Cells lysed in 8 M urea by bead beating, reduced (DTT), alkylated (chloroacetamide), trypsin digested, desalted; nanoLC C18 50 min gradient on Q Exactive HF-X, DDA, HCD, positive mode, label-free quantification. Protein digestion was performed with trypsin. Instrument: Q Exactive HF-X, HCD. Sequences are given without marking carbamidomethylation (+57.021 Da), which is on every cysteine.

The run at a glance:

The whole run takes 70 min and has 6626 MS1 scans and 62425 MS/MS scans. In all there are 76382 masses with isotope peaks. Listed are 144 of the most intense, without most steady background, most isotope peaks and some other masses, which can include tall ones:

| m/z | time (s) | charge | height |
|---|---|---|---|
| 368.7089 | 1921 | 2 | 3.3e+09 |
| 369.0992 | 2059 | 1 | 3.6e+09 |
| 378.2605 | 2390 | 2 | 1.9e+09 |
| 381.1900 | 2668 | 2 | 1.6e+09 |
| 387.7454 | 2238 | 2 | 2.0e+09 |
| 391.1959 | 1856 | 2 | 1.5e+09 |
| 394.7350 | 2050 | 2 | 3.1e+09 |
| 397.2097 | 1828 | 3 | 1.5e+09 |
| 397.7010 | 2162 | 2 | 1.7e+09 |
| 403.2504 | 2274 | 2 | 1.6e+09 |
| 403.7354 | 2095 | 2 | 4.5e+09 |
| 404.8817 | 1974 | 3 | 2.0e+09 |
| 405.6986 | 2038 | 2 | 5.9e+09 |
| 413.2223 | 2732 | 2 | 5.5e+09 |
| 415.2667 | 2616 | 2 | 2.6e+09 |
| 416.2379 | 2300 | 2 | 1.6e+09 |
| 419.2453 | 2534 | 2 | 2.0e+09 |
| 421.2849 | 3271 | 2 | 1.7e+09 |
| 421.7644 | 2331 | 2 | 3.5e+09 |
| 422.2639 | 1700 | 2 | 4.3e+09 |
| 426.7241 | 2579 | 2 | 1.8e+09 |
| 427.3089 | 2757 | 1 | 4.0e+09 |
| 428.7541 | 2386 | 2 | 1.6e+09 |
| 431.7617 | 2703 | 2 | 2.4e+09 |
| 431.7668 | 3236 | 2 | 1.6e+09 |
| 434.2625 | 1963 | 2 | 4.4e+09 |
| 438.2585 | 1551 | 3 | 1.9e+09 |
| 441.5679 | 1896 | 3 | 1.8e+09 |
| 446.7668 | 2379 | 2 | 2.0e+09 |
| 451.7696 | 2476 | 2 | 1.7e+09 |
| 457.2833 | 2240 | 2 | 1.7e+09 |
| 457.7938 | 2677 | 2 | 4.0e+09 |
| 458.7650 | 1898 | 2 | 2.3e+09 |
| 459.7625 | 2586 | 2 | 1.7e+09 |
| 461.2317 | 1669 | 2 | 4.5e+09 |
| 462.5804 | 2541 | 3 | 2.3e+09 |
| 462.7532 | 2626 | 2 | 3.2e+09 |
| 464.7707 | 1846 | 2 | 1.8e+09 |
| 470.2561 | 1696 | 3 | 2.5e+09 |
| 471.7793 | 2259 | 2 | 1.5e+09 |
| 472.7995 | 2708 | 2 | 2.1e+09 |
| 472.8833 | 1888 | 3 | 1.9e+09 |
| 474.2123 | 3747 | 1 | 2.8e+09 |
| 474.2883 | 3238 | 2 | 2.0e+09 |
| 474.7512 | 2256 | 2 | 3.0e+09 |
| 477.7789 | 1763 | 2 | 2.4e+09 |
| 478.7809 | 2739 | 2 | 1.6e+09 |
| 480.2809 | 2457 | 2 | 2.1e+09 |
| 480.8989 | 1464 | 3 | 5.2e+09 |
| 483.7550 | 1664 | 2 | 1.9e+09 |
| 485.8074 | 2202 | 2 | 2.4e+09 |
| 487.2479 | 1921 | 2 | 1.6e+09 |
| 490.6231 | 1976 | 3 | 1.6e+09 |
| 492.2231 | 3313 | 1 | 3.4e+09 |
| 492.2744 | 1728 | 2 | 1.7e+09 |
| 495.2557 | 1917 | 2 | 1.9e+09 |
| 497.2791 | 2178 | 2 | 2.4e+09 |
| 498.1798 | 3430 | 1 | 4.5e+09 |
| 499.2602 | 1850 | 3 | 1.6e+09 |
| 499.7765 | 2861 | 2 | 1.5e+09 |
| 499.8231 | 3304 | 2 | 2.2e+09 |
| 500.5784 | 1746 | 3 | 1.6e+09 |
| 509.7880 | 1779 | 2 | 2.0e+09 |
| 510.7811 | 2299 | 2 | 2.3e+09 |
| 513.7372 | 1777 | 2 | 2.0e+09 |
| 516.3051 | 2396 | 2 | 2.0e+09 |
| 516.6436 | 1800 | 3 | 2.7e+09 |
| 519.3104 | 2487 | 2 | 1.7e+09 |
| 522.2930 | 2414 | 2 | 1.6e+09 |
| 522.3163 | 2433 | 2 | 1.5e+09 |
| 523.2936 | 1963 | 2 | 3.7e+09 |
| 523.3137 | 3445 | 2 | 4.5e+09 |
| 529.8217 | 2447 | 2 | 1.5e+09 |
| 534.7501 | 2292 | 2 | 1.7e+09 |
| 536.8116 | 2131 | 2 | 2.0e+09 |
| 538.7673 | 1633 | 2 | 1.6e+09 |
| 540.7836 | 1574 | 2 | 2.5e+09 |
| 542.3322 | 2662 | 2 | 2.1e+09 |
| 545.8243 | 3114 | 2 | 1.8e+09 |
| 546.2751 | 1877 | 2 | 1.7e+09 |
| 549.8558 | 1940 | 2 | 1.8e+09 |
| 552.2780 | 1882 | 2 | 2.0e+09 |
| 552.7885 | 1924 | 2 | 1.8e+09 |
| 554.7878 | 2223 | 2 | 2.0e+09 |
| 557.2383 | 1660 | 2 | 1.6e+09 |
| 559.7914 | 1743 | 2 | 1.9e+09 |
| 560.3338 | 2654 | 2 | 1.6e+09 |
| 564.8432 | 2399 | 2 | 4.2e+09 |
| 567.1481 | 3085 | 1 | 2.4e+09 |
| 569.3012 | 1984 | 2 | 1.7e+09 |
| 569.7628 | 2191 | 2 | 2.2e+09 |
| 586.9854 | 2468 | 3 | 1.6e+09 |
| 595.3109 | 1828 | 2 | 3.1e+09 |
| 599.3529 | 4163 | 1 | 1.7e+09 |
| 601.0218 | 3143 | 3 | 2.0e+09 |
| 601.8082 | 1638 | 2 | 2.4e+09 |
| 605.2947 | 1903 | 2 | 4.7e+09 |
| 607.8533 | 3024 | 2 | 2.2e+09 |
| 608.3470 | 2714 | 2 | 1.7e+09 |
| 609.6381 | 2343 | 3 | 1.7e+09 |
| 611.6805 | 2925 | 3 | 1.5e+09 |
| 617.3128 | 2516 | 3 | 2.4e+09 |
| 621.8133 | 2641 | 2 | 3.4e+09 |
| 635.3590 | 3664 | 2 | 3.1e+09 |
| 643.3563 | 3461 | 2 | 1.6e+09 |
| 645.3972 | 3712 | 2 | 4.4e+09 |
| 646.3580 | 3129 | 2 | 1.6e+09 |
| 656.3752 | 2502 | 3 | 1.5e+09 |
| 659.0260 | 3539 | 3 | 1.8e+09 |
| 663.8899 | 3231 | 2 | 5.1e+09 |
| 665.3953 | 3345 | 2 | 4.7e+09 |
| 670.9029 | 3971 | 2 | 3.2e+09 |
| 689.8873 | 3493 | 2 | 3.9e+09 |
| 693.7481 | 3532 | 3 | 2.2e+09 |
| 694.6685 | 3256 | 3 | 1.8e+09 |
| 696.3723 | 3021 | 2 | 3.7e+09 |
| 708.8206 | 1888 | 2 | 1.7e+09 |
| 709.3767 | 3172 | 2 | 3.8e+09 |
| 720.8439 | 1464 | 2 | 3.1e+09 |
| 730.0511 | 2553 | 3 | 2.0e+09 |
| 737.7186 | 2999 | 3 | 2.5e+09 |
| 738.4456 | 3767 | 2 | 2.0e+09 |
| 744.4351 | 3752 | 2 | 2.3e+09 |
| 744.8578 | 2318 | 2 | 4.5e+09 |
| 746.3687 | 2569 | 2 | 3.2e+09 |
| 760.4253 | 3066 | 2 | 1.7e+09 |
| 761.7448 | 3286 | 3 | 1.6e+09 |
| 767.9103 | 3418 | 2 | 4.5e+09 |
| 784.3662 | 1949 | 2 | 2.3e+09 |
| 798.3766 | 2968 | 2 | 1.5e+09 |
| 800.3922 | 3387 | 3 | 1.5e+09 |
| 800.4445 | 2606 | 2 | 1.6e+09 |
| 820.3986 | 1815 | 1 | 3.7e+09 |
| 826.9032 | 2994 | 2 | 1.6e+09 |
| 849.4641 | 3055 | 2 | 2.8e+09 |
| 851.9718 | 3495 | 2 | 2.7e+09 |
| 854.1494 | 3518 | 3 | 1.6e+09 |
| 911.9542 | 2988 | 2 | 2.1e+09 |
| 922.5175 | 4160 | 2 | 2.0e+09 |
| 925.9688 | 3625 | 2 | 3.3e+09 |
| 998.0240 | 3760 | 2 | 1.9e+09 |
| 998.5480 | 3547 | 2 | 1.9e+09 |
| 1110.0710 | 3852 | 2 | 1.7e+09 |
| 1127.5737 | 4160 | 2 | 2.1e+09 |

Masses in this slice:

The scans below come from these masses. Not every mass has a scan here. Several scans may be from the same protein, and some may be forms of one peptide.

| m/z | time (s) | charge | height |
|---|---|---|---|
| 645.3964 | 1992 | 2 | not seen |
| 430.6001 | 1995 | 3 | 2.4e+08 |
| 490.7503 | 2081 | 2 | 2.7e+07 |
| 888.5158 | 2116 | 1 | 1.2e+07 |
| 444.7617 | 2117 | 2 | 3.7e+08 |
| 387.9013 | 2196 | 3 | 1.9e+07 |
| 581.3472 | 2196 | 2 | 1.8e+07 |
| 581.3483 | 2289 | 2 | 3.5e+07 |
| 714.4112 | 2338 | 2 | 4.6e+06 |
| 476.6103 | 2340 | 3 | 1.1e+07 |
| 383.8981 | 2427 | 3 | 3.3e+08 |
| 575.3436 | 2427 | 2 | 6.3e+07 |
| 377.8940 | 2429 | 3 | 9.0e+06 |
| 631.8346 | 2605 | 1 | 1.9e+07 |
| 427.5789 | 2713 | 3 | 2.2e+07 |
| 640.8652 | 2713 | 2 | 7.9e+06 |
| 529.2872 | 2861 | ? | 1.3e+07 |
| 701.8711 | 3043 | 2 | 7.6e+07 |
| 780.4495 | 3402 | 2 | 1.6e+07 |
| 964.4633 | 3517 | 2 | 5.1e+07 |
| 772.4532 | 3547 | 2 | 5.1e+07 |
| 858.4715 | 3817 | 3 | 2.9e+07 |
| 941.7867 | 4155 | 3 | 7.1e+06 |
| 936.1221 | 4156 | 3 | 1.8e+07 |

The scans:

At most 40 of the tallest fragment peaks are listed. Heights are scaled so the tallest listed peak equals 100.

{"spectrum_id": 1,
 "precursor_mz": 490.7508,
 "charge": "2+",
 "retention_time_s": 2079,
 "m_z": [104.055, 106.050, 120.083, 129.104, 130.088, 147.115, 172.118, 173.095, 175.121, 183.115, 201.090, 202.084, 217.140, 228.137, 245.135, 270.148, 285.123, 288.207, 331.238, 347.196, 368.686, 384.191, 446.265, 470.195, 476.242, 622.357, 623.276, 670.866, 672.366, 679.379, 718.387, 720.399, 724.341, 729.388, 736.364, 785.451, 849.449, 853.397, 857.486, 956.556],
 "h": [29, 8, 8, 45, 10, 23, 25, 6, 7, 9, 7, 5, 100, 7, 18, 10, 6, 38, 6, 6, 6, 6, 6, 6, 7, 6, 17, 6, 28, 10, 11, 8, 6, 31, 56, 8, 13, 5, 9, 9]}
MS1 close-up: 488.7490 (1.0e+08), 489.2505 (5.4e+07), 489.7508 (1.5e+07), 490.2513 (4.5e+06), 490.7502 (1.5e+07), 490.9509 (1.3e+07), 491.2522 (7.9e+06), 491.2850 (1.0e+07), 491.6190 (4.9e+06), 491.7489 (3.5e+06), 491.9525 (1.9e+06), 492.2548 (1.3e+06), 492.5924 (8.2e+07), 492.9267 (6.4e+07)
Identified fragments:
ion	m/z
y1+ +K	147.12
y3+ +AE	347.20
y4+ +E	476.24
y5+ +M[Oxidation]	623.28
y6+ +I	736.36
y6++	368.69
y7+ +I	849.45
b2+ +MI	245.14
y1-H2O+	129.10
y1-NH3+	130.09
y6-CH4SO+	672.37
y7-CH4SO+	785.45
a2+	217.14
int EA-CO	173.10
int EA	201.09
M immonium	104.06
Sequence: MIIM[Oxidation]EAEK
Estimated probability: 99%
Source protein: DivIVA domain-containing protein (RAK27_15950, A0AAW9JTH2)

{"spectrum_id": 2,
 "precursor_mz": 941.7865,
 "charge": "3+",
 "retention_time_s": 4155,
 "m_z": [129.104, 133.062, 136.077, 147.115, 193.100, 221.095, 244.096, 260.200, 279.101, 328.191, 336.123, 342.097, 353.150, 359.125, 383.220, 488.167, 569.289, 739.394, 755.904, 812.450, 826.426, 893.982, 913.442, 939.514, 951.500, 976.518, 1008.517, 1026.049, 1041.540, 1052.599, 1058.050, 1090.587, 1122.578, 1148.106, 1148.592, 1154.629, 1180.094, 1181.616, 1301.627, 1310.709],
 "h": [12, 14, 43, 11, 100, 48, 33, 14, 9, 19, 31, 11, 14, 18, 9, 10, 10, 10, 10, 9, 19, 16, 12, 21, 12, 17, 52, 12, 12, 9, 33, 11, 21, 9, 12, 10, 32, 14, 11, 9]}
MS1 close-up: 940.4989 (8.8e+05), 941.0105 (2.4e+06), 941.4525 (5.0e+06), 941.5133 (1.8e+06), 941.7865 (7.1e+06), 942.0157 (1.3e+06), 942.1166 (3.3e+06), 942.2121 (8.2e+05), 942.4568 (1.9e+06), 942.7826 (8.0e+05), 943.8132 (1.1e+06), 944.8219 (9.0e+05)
Identified fragments:
ion	m/z
y1+ +K	147.12
y2+ +L	260.20
y7+	913.44
y8+ +K	1041.54
y9+ +I	1154.63
y12++ +DQI	755.90
y13++ +L	812.45
y14++ +Y	893.98
y15++ +D	951.50
y16++ +N	1008.52
y17++ +V	1058.05
y18++ +E	1122.58
y19++ +D	1180.09
y21++ +DQ	1301.63
b2+ +GY	221.10
b3+ +D	336.12
y1-H2O+	129.10
y16-CH4SO++	976.52
y17-CH4SO++	1026.05
a2+	193.10
int DQ	244.10
int YD	279.10
int DQD	359.13
int DQDE	488.17
Y immonium	136.08
Sequence: GYDQDEVNDYLDQIIKDYEM[Oxidation]VLK as its M+1 isotope
Estimated probability: 98%
Source protein: DivIVA domain-containing protein (RAK27_15950, A0AAW9JTH2)

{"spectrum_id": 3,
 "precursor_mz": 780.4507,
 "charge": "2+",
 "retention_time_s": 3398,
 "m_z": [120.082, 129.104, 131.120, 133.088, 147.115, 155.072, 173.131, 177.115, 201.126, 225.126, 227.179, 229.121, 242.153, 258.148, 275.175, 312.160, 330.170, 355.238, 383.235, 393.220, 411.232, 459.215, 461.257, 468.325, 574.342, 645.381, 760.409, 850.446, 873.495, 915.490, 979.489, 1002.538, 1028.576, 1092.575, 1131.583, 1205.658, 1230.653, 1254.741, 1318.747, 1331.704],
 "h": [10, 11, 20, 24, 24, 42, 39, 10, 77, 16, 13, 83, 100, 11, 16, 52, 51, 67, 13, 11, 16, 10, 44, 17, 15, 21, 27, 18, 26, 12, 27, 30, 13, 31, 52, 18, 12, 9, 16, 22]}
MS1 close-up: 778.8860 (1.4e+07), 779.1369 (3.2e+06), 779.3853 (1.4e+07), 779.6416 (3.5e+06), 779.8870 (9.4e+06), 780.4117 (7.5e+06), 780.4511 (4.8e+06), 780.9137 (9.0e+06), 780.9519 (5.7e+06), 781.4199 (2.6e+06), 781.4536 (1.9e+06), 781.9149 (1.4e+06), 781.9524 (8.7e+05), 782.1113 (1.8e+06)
Identified fragments:
ion	m/z
y1+ +K	147.12
y3+ +M[Oxidation]V	393.22
y7+	850.45
y8+ +E	979.49
y9+ +I	1092.58
y10+ +L	1205.66
y11+ +L	1318.75
b2+ +LQ	242.15
b3+ +L	355.24
b4+ +L	468.33
y1-H2O+	129.10
y8-CH4SO+	915.49
y9-CH4SO+	1028.58
y11-CH4SO+	1254.74
b2-NH3+	225.13
Sequence: LQLLIESQLEM[Oxidation]VK
Estimated probability: 99%
Source protein: DivIVA domain-containing protein (RAK27_15950, A0AAW9JTH2)
Probably mixed in: VETVEELDALWQK (2+, m/z 780.42): b2+ 229.12, y2+ 275.18, b3+ 330.17, y3+ 461.26, y4+ 574.34, y5+ 645.38, y6+ 760.41, y7+ 873.50, y8+ 1002.54, y9+ 1131.58, y10+ 1230.65, y11+ 1331.70

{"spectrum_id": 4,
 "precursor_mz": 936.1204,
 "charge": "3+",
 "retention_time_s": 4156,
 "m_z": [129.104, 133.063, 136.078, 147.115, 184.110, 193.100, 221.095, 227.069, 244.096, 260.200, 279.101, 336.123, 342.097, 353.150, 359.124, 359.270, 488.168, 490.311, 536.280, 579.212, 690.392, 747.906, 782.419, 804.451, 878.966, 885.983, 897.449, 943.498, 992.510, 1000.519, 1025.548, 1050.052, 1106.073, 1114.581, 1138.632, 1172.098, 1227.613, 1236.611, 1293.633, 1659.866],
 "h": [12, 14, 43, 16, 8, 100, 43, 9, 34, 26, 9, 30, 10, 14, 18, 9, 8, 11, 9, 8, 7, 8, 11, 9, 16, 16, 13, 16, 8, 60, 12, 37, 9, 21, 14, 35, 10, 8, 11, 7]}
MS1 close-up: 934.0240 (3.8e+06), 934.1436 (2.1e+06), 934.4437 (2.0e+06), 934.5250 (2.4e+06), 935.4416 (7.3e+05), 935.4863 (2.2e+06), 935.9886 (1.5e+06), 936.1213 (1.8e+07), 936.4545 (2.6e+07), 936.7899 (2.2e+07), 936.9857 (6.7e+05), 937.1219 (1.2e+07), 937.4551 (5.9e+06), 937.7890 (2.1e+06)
Identified fragments:
ion	m/z
y1+ +K	147.12
y2+ +L	260.20
y3+ +V	359.27
y4+ +M	490.31
y6+ +YE	782.42
y7+ +D	897.45
y8+ +K	1025.55
y9+ +I	1138.63
y11++ +QI	690.39
y12++ +D	747.91
y13++ +L	804.45
y14++ +Y	885.98
y15++ +D	943.50
y16++ +N	1000.52
y17++ +V	1050.05
y18++ +E	1114.58
y19++ +D	1172.10
y21++ +DQ	1293.63
b2+ +GY	221.10
b3+ +D	336.12
b5+ +QD	579.21
y1-H2O+	129.10
y20-NH3++	1227.61
a2+	193.10
int DQ	244.10
int YD	279.10
int DQD	359.12
int DQDE	488.17
Y immonium	136.08
Sequence: GYDQDEVNDYLDQIIKDYEMVLK
Estimated probability: 99%
Source protein: DivIVA domain-containing protein (RAK27_15950, A0AAW9JTH2)

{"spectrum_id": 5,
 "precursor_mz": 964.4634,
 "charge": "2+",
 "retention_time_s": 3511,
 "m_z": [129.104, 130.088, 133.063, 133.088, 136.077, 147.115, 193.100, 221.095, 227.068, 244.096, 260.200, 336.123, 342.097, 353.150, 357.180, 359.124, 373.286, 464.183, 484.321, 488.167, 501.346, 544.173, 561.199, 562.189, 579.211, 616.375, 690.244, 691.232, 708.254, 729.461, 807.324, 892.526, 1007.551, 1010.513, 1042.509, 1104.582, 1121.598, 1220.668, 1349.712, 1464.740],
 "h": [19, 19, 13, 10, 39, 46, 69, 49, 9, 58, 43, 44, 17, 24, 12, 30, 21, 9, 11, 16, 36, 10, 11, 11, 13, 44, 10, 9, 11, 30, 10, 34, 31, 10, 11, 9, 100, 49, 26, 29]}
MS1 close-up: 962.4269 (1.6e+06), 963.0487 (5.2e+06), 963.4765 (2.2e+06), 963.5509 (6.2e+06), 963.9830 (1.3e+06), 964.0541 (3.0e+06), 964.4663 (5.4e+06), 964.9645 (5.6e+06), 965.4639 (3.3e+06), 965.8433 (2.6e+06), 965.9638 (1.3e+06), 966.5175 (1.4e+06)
Relative to scan 4, this peptide measures about 878.43 Da lighter. Recurring here: scan 4's b2+, b3+, b5+, y1+ and y2+.
Identified fragments:
ion	m/z
y1+ +K	147.12
y2+ +I	260.20
y3+ +I	373.29
y4+ +Q	501.35
y5+ +D	616.38
y6+ +L	729.46
y7+ +Y	892.53
y8+ +D	1007.55
y9+ +N	1121.60
y10+ +V	1220.67
y11+ +E	1349.71
y12+ +D	1464.74
b2+ +GY	221.10
b3+ +D	336.12
b4+ +Q	464.18
b5+ +D	579.21
b6+ +E	708.25
b7+ +V	807.32
y1-H2O+	129.10
y1-NH3+	130.09
y4-NH3+	484.32
b5-H2O+	561.20
b5-NH3+	562.19
b6-H2O+	690.24
b6-NH3+	691.23
a2+	193.10
int DQ	244.10
int LDQ	357.18
int DQD	359.12
int DQDE	488.17
Y immonium	136.08
Sequence: GYDQDEVNDYLDQIIK
Estimated probability: 99%
Source protein: DivIVA domain-containing protein (RAK27_15950, A0AAW9JTH2)

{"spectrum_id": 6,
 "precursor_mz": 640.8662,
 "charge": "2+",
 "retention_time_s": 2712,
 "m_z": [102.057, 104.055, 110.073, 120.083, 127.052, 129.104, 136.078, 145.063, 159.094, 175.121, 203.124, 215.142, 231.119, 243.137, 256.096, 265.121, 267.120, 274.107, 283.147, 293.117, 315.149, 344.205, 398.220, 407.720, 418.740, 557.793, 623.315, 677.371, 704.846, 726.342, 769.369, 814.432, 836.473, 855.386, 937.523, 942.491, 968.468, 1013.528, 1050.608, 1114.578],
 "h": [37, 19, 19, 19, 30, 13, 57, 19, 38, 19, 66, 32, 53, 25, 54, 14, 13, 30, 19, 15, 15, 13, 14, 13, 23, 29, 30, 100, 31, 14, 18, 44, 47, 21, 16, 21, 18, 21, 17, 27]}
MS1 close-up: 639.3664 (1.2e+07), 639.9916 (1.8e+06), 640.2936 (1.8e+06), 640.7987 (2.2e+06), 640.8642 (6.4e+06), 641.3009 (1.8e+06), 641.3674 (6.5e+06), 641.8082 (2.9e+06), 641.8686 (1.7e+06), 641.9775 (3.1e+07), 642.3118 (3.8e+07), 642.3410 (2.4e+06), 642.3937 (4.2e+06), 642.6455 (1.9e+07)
Identified fragments:
ion	m/z
y3+ +HNK	398.22
y7+	836.47
y7++	418.74
y8+ +T	937.52
y9+ +L	1050.61
b2+ +MV	231.12
b3+ +L	344.21
y1-H2O+	129.10
a2+	203.12
M immonium	104.06
H immonium	110.07
Sequence: MVLTPLDIHNK
Estimated probability: 90%
Source protein: DivIVA domain-containing protein (RAK27_15950, A0AAW9JTH2)
Probably mixed in: GAWLEYETDAK (2+, m/z 641.81): b3+ 315.15, y6+ 726.34, y7+ 855.39, y8+ 968.47

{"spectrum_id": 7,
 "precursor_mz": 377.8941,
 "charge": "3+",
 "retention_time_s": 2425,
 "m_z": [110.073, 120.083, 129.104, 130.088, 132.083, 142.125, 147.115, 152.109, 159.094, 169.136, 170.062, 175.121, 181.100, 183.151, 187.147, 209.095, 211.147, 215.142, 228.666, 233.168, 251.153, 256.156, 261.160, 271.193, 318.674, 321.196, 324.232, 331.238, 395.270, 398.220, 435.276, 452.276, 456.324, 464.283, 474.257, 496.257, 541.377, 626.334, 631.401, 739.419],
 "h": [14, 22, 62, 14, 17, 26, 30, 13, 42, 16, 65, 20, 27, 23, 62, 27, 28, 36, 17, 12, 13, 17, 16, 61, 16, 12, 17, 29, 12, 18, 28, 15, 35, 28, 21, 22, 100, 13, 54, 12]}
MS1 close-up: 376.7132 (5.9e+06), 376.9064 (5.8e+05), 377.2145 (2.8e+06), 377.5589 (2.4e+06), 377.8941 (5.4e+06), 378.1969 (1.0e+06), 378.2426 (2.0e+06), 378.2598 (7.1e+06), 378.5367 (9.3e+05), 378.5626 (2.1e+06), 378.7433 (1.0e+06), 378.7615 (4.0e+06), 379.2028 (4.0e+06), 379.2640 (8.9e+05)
Identified fragments:
ion	m/z
y1+ +K	147.12
y2+ +N	261.16
y3+ +H	398.22
y4++ +I	256.16
y5+ +D	626.33
y6+ +L	739.42
y1-H2O+	129.10
y1-NH3+	130.09
H immonium	110.07
Sequence: VLT[Dehydrated]PLDIHNK
Estimated probability: 35%
Source protein: DivIVA domain-containing protein (RAK27_15950, A0AAW9JTH2), if the peptide is right

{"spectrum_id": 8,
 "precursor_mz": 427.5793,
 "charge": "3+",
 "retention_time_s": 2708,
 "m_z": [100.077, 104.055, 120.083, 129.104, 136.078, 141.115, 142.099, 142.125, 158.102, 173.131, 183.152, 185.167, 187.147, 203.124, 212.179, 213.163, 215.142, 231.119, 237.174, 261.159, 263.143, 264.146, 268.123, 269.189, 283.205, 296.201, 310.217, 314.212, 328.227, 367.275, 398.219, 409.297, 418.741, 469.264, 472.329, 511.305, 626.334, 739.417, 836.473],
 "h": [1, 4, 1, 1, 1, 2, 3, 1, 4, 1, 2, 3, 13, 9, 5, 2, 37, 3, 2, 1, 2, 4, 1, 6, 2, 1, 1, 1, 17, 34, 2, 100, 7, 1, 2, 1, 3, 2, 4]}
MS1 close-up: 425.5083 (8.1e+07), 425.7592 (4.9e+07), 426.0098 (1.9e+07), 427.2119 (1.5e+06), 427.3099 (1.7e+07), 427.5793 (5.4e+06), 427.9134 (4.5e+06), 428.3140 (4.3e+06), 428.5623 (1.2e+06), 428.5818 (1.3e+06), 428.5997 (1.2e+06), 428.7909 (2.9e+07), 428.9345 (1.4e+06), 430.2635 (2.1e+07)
Same neutral mass as scan 6, in a different charge state and at about the same time. The peaks in common include that scan's b2+, y3+, y7+ and y7++.
Identified fragments:
ion	m/z
y2+ +NK	261.16
y3+ +H	398.22
y4+ +I	511.31
y5+ +D	626.33
y6+ +L	739.42
y7+ +P	836.47
y7++	418.74
y8++ +T	469.26
b2+ +MV	231.12
y1-H2O+	129.10
a2+	203.12
M immonium	104.06
Sequence: MVLTPLDIHNK
Estimated probability: 90%
Source protein: DivIVA domain-containing protein (RAK27_15950, A0AAW9JTH2)

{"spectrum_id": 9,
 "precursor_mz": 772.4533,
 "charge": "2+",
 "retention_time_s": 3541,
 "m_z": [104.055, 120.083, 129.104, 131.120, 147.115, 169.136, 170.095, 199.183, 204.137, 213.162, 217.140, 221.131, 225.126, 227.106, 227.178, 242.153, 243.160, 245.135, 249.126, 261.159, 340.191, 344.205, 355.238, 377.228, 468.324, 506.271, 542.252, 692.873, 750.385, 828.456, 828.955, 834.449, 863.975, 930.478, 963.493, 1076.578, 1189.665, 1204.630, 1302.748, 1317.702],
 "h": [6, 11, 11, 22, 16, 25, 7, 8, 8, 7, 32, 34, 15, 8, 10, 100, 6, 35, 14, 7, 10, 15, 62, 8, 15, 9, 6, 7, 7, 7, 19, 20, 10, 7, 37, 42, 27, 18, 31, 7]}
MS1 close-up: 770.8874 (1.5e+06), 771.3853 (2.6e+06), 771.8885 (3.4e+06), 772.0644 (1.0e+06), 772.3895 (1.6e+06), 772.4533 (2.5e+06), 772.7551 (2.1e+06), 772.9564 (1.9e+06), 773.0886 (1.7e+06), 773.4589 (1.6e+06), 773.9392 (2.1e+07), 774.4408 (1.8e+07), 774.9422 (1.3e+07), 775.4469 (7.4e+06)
Relative to scan 3, the neutral mass is about 15.99 Da lighter. Recurring here: scan 3's b2+, b3+, b4+ and y1+. Shifted by that mass: that scan's y3+ to 377.23, y7+ to 834.45, y8+ to 963.49, y9+ to 1076.58, y10+ to 1189.67.
Identified fragments:
ion	m/z
y1+ +K	147.12
y3+ +MV	377.23
y4+ +E	506.27
y7+ +SQL	834.45
y8+ +E	963.49
y9+ +I	1076.58
y10+ +L	1189.67
y11+ +L	1302.75
b2+ +LQ	242.15
b3+ +L	355.24
b4+ +L	468.32
y1-H2O+	129.10
b2-NH3+	225.13
int LL-CO	199.18
int LL	227.18
M immonium	104.06
Sequence: LQLLIESQLEMVK
Estimated probability: 99%
Source protein: DivIVA domain-containing protein (RAK27_15950, A0AAW9JTH2)

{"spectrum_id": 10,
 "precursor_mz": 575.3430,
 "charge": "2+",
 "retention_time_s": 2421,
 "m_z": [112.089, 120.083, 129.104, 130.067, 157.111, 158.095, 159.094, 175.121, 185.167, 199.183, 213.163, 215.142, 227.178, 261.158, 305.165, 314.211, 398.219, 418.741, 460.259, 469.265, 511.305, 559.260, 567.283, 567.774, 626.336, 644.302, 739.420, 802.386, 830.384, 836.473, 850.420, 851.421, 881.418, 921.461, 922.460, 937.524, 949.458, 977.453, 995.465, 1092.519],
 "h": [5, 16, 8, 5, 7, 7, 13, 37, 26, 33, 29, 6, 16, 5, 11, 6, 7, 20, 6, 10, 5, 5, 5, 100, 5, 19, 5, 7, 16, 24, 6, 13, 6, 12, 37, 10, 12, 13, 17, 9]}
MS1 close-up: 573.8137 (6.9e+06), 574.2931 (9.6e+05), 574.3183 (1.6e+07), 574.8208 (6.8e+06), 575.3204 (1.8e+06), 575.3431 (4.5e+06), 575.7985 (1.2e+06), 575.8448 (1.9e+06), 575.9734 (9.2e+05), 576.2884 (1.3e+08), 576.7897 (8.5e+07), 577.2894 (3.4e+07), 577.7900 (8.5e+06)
Against scan 8, this peptide measures about 131.04 Da lighter. Shared peaks include that scan's y2+, y3+, y4+, y5+, y6+, y7+, y7++ and y8++.
Identified fragments:
ion	m/z
y2+ +NK	261.16
y3+ +H	398.22
y4+ +I	511.31
y5+ +D	626.34
y6+ +L	739.42
y7+ +P	836.47
y7++	418.74
y8+ +T	937.52
y8++	469.27
b2+ +VL	213.16
b3+ +T	314.21
y1-H2O+	129.10
y8-H2O++	460.26
a2+	185.17
Sequence: VLTPLDIHNK
Estimated probability: 99%
Source protein: DivIVA domain-containing protein (RAK27_15950, A0AAW9JTH2)
Probably mixed in: RNNMQWFR (2+, m/z 576.29): y1+ 175.12, b5+ 644.30, b6+ 830.38, y6+ 881.42, b7+ 977.45, y7+ 995.47

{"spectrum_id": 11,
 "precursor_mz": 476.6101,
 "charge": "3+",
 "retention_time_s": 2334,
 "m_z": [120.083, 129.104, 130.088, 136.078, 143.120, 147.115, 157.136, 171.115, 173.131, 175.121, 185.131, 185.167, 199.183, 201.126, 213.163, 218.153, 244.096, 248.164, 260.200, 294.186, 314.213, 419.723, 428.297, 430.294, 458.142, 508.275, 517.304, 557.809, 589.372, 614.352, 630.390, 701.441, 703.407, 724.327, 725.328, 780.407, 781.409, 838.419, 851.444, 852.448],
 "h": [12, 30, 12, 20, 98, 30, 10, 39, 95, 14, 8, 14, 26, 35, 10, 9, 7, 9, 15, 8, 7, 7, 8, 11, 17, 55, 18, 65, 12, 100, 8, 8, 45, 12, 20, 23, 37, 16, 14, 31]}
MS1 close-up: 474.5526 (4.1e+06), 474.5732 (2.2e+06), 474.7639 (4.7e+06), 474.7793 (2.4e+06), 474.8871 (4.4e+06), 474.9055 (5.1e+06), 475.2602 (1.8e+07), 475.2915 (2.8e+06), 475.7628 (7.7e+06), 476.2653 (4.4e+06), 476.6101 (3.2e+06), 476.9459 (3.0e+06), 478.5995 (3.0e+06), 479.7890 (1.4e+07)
Identified fragments:
ion	m/z
y1+ +R	175.12
y3+ +RV	430.29
y9++	508.28
y10++ +V	557.81
y11++ +I	614.35
b2+ +SI	201.13
b3+ +I	314.21
a2+	173.13
Sequence: SIIVAQEAADRVR
Estimated probability: 90%
Source protein: DivIVA domain-containing protein (RAK27_15950, A0AAW9JTH2)

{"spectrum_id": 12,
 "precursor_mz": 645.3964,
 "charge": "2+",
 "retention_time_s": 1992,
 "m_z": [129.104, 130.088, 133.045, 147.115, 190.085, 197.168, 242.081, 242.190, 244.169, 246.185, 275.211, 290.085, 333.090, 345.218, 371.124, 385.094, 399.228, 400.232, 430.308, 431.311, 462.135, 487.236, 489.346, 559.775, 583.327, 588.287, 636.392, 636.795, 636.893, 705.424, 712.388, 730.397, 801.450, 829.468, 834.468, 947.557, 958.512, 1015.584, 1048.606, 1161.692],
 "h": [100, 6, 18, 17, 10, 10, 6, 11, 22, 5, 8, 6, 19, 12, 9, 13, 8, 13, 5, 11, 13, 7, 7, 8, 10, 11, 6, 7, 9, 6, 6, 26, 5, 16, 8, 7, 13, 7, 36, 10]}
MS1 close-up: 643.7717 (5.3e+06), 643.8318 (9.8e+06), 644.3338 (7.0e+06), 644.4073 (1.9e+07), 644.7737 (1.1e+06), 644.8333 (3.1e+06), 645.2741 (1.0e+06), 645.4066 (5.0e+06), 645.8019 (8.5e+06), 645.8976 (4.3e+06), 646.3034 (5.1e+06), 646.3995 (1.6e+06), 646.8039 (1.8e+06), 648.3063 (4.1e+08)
Identified fragments:
ion	m/z
y1+ +K	147.12
y2+ +K	275.21
y4+ +TL	489.35
y6+ +TD	705.42
y7+ +E	834.47
y8+ +L	947.56
y9+ +T	1048.61
y10+ +I	1161.69
b2+ +KI	242.19
b7+	801.45
b9+ +TL	1015.58
y1-H2O+	129.10
y1-NH3+	130.09
parent-H2O++	636.39
parent-H2O++ isotope	636.89
Sequence: KITLETDTLKK
Estimated probability: 99%
Source protein: DivIVA domain-containing protein (RAK27_15950, A0AAW9JTH2)
Probably mixed in: DGCEVFTHTPK (2+, m/z 645.80): y2+ 244.17, b3+ 333.09, y3+ 345.22, b4+ 462.14, y5+ 583.33, y6+ 730.40, y7+ 829.47, y8+ 958.51

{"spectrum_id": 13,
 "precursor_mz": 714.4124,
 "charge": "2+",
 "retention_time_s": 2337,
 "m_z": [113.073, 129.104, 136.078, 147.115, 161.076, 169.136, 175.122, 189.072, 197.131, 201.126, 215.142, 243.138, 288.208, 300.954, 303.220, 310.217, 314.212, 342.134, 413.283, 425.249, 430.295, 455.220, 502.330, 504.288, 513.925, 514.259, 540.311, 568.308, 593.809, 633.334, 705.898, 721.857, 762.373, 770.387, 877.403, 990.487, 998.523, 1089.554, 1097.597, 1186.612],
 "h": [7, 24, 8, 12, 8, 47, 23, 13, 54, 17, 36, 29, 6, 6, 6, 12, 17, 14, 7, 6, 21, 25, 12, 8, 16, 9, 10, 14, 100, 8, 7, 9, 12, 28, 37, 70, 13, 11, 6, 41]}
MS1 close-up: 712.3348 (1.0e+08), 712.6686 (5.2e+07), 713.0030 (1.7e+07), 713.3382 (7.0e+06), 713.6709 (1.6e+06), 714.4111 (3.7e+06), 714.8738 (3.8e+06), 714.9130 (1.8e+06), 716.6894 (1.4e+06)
The same neutral mass as scan 11, at another charge and at about the same time. The peaks in common include scan 11's b2+, b3+, y1+ and y3+.
Identified fragments:
ion	m/z
y1+ +R	175.12
y3+ +RV	430.30
b2+ +SI	201.13
b3+ +I	314.21
b4+ +V	413.28
b10+	998.52
parent-NH3++	705.90
Sequence: SIIVAQEAADRVR
Estimated probability: 90%
Source protein: DivIVA domain-containing protein (RAK27_15950, A0AAW9JTH2)
Probably mixed in: IEPVIDEEANTAK (2+, m/z 714.87): y1+ 147.12, b2+ 243.14, y5+ 504.29, y6+ 633.33, y7+ 762.37, y8+ 877.40, y9+ 990.49, y10+ 1089.55, y11+ 1186.61

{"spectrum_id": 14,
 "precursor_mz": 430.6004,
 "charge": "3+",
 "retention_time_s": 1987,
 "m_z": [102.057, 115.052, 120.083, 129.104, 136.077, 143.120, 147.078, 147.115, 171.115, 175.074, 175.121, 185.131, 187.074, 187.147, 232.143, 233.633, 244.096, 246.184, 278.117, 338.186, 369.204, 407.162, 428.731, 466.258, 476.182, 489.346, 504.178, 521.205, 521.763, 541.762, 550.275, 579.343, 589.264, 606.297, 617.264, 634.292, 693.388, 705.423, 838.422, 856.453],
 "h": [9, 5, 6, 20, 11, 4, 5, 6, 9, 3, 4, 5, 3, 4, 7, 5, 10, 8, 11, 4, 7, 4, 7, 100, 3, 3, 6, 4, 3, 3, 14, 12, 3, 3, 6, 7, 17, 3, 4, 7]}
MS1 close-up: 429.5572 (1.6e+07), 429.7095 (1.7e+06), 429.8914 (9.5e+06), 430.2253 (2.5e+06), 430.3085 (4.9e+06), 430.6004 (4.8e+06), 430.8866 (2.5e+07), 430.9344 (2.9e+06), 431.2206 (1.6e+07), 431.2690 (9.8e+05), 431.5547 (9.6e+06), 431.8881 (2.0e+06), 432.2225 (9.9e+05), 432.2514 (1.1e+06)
The same neutral mass as scan 12, at another charge and at about the same time. Recurring here: that scan's y1+, y4+ and y6+.
Identified fragments:
ion	m/z
y1+ +K	147.12
y4+ +TLK	489.35
y6+ +TD	705.42
Sequence: KITLETDTLKK
Estimated probability: 90%
Source protein: DivIVA domain-containing protein (RAK27_15950, A0AAW9JTH2)

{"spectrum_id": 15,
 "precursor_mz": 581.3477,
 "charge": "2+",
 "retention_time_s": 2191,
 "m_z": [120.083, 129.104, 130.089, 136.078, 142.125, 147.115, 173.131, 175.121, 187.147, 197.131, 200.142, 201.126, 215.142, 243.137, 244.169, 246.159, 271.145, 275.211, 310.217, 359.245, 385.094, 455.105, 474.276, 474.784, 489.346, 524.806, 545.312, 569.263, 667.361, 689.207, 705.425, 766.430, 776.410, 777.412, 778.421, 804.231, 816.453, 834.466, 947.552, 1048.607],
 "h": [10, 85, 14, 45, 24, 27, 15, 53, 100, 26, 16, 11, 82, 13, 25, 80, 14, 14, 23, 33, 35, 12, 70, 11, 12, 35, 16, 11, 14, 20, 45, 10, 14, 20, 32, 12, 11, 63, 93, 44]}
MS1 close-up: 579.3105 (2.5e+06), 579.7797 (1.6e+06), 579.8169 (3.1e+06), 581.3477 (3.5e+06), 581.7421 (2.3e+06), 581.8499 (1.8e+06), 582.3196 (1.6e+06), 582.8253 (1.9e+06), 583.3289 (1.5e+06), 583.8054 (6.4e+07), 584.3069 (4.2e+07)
Relative to scan 12, this peptide measures about 128.10 Da lighter. Shared peaks include that scan's y1+, y2+, y4+, y6+, y7+, y8+ and y9+.
Identified fragments:
ion	m/z
y1+ +K	147.12
y2+ +K	275.21
y4+ +TL	489.35
y6+ +TD	705.43
y7+ +E	834.47
y8+ +L	947.55
y8++	474.28
y9+ +T	1048.61
y9++	524.81
b2+ +IT	215.14
y1-H2O+	129.10
y1-NH3+	130.09
y7-H2O+	816.45
b2-H2O+	197.13
b3-H2O+	310.22
a2+	187.15
int LE	243.14
Sequence: ITLETDTLKK
Estimated probability: 99%
Source protein: DivIVA domain-containing protein (RAK27_15950, A0AAW9JTH2)

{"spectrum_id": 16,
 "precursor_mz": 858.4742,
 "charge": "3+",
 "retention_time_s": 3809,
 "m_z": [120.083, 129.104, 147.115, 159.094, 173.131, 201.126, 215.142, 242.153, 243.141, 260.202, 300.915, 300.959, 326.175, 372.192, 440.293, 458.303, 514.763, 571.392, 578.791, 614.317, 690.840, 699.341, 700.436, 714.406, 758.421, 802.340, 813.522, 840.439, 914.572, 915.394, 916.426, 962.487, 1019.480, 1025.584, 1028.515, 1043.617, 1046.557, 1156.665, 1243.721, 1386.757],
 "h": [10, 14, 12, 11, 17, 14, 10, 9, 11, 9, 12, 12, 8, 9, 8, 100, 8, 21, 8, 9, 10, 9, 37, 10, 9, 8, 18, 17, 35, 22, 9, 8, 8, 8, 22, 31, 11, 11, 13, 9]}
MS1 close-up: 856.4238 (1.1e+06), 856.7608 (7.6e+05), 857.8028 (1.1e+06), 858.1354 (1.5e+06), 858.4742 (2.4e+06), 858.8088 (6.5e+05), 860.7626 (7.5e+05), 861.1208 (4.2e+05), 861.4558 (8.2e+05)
Identified fragments:
ion	m/z
y1+ +K	147.12
y2+ +L	260.20
y4+ +PT	458.30
y5+ +I	571.39
y6+ +E	700.44
y7+ +I	813.52
y8+ +T	914.57
y9+ +E	1043.62
y10+ +L	1156.67
y11+ +S	1243.72
b2+ +NK	243.14
b3+ +E	372.19
b6+ +WDE	802.34
b8+ +LL	1028.52
b8++	514.76
b9++ +Q	578.79
b10++ +A	614.32
y1-H2O+	129.10
y4-H2O+	440.29
y9-H2O+	1025.58
b12-H2O++	699.34
int SL-CO	173.13
int SL	201.13
int TI	215.14
int LQ	242.15
W immonium	159.09
Sequence: NKEWDELLQATSLETIEIPTLK as its M+2 isotope
Estimated probability: 99%
Source protein: DivIVA domain-containing protein (RAK27_15950, A0AAW9JTH2)

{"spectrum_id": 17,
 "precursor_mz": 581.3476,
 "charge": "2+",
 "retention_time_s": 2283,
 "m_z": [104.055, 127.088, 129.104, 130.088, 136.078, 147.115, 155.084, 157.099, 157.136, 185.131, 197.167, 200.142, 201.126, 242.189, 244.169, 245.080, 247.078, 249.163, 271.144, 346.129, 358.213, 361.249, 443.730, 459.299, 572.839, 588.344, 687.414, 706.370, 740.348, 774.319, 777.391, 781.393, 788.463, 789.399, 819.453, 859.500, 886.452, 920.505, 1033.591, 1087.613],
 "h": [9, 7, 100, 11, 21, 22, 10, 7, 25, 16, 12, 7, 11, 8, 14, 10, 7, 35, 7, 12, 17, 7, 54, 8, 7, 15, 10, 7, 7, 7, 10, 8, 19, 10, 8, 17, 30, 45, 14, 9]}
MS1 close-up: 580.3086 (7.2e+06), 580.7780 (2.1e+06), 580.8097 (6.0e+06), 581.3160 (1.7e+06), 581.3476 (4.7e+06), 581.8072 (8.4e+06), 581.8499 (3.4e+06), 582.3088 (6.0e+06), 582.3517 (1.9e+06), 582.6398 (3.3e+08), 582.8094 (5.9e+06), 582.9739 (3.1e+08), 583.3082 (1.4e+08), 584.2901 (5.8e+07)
Against scan 12, this peptide measures about 128.10 Da lighter. The peaks in common include that scan's b2+ and y1+. Shifted by that mass: scan 12's y4+ to 361.25 (y3+ here), y7+ to 706.37 (y6+ here), y8+ to 819.45 (y7+ here), y9+ to 920.51 (y8+ here), y10+ to 1033.59 (y9+ here).
Identified fragments:
ion	m/z
y1+ +K	147.12
y3+ +TL	361.25
y6+ +ETD	706.37
y7+ +L	819.45
y8+ +T	920.51
y9+ +I	1033.59
b2+ +KI	242.19
y1-H2O+	129.10
y1-NH3+	130.09
parent-NH3++	572.84
Sequence: KITLETDTLK
Estimated probability: 99%
Source protein: DivIVA domain-containing protein (RAK27_15950, A0AAW9JTH2)

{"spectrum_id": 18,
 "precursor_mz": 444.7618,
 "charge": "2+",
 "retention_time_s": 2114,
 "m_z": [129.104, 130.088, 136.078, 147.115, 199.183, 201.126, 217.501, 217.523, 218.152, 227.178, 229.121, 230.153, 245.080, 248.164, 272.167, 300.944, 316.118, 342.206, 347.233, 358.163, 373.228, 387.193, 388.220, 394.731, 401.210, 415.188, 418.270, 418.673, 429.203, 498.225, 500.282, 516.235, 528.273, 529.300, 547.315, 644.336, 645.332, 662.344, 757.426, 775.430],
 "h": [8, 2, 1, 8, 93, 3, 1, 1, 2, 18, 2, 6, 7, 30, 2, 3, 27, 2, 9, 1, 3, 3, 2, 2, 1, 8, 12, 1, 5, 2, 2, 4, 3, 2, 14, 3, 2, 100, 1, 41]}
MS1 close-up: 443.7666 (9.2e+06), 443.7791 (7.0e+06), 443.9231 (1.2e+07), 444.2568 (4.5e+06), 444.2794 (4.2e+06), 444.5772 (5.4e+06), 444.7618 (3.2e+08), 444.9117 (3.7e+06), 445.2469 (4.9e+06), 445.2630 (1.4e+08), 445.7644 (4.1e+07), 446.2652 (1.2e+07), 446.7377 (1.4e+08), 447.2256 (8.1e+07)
Identified fragments:
ion	m/z
y1+ +K	147.12
y2+ +T	248.16
y3+ +V	347.23
y4+ +A	418.27
y5+ +E	547.32
y6+ +D	662.34
y7+ +L	775.43
y7++	388.22
b2+ +LL	227.18
b3+ +D	342.21
y1-H2O+	129.10
y1-NH3+	130.09
y2-H2O+	230.15
y4-NH3++	201.13
y5-H2O+	529.30
y6-H2O+	644.34
y7-H2O+	757.43
a2+	199.18
int LD	229.12
int DE	245.08
int DEA	316.12
int LDE	358.16
int EAVT	401.21
int DEAV	415.19
int LDEA	429.20
Sequence: LLDEAVTK
Estimated probability: 99%
Source protein: DivIVA domain-containing protein (RAK27_15950, A0AAW9JTH2)

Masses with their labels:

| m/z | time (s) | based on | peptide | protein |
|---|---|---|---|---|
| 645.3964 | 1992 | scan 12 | KITLETDTLKK | DivIVA domain-containing protein (A0AAW9JTH2) |
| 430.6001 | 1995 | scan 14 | KITLETDTLKK | DivIVA domain-containing protein (A0AAW9JTH2) |
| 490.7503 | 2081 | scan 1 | MIIM[Oxidation]EAEK | DivIVA domain-containing protein (A0AAW9JTH2) |
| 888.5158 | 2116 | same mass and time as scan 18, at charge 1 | LLDEAVTK | DivIVA domain-containing protein (A0AAW9JTH2) |
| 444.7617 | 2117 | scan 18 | LLDEAVTK | DivIVA domain-containing protein (A0AAW9JTH2) |
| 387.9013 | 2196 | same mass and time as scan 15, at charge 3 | ITLETDTLKK | DivIVA domain-containing protein (A0AAW9JTH2) |
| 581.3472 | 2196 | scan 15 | ITLETDTLKK | DivIVA domain-containing protein (A0AAW9JTH2) |
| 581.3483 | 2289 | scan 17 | KITLETDTLK | DivIVA domain-containing protein (A0AAW9JTH2) |
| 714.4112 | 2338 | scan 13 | SIIVAQEAADRVR | DivIVA domain-containing protein (A0AAW9JTH2) |
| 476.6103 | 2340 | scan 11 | SIIVAQEAADRVR | DivIVA domain-containing protein (A0AAW9JTH2) |
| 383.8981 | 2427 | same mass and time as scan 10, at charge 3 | VLTPLDIHNK | DivIVA domain-containing protein (A0AAW9JTH2) |
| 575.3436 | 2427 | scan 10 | VLTPLDIHNK | DivIVA domain-containing protein (A0AAW9JTH2) |
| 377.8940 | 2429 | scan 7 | VLT[Dehydrated]PLDIHNK (only a guess) | DivIVA domain-containing protein (A0AAW9JTH2), if the peptide is right |
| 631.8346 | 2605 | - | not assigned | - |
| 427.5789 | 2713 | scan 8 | MVLTPLDIHNK | DivIVA domain-containing protein (A0AAW9JTH2) |
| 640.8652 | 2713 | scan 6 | MVLTPLDIHNK | DivIVA domain-containing protein (A0AAW9JTH2) |
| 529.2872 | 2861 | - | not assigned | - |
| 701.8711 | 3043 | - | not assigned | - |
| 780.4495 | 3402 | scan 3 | LQLLIESQLEM[Oxidation]VK | DivIVA domain-containing protein (A0AAW9JTH2) |
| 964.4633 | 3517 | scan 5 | GYDQDEVNDYLDQIIK | DivIVA domain-containing protein (A0AAW9JTH2) |
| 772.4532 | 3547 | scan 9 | LQLLIESQLEMVK | DivIVA domain-containing protein (A0AAW9JTH2) |
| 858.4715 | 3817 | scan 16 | NKEWDELLQATSLETIEIPTLK as its M+2 isotope | DivIVA domain-containing protein (A0AAW9JTH2) |
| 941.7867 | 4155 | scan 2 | GYDQDEVNDYLDQIIKDYEM[Oxidation]VLK as its M+1 isotope | DivIVA domain-containing protein (A0AAW9JTH2) |
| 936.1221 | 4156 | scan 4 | GYDQDEVNDYLDQIIKDYEMVLK | DivIVA domain-containing protein (A0AAW9JTH2) |

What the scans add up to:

- Scans 1, 2, 3, 4, 5, 6, 8, 9, 10, 11, 12, 13, 14, 15, 16, 17 and 18: 12 peptides of DivIVA domain-containing protein (RAK27_15950, A0AAW9JTH2). These scans cover residues 1-11, 19-41, 70-82, 91-98, 103-110, 113-123 and 132-166 of its 221 residues. Scan 7 may belong here too.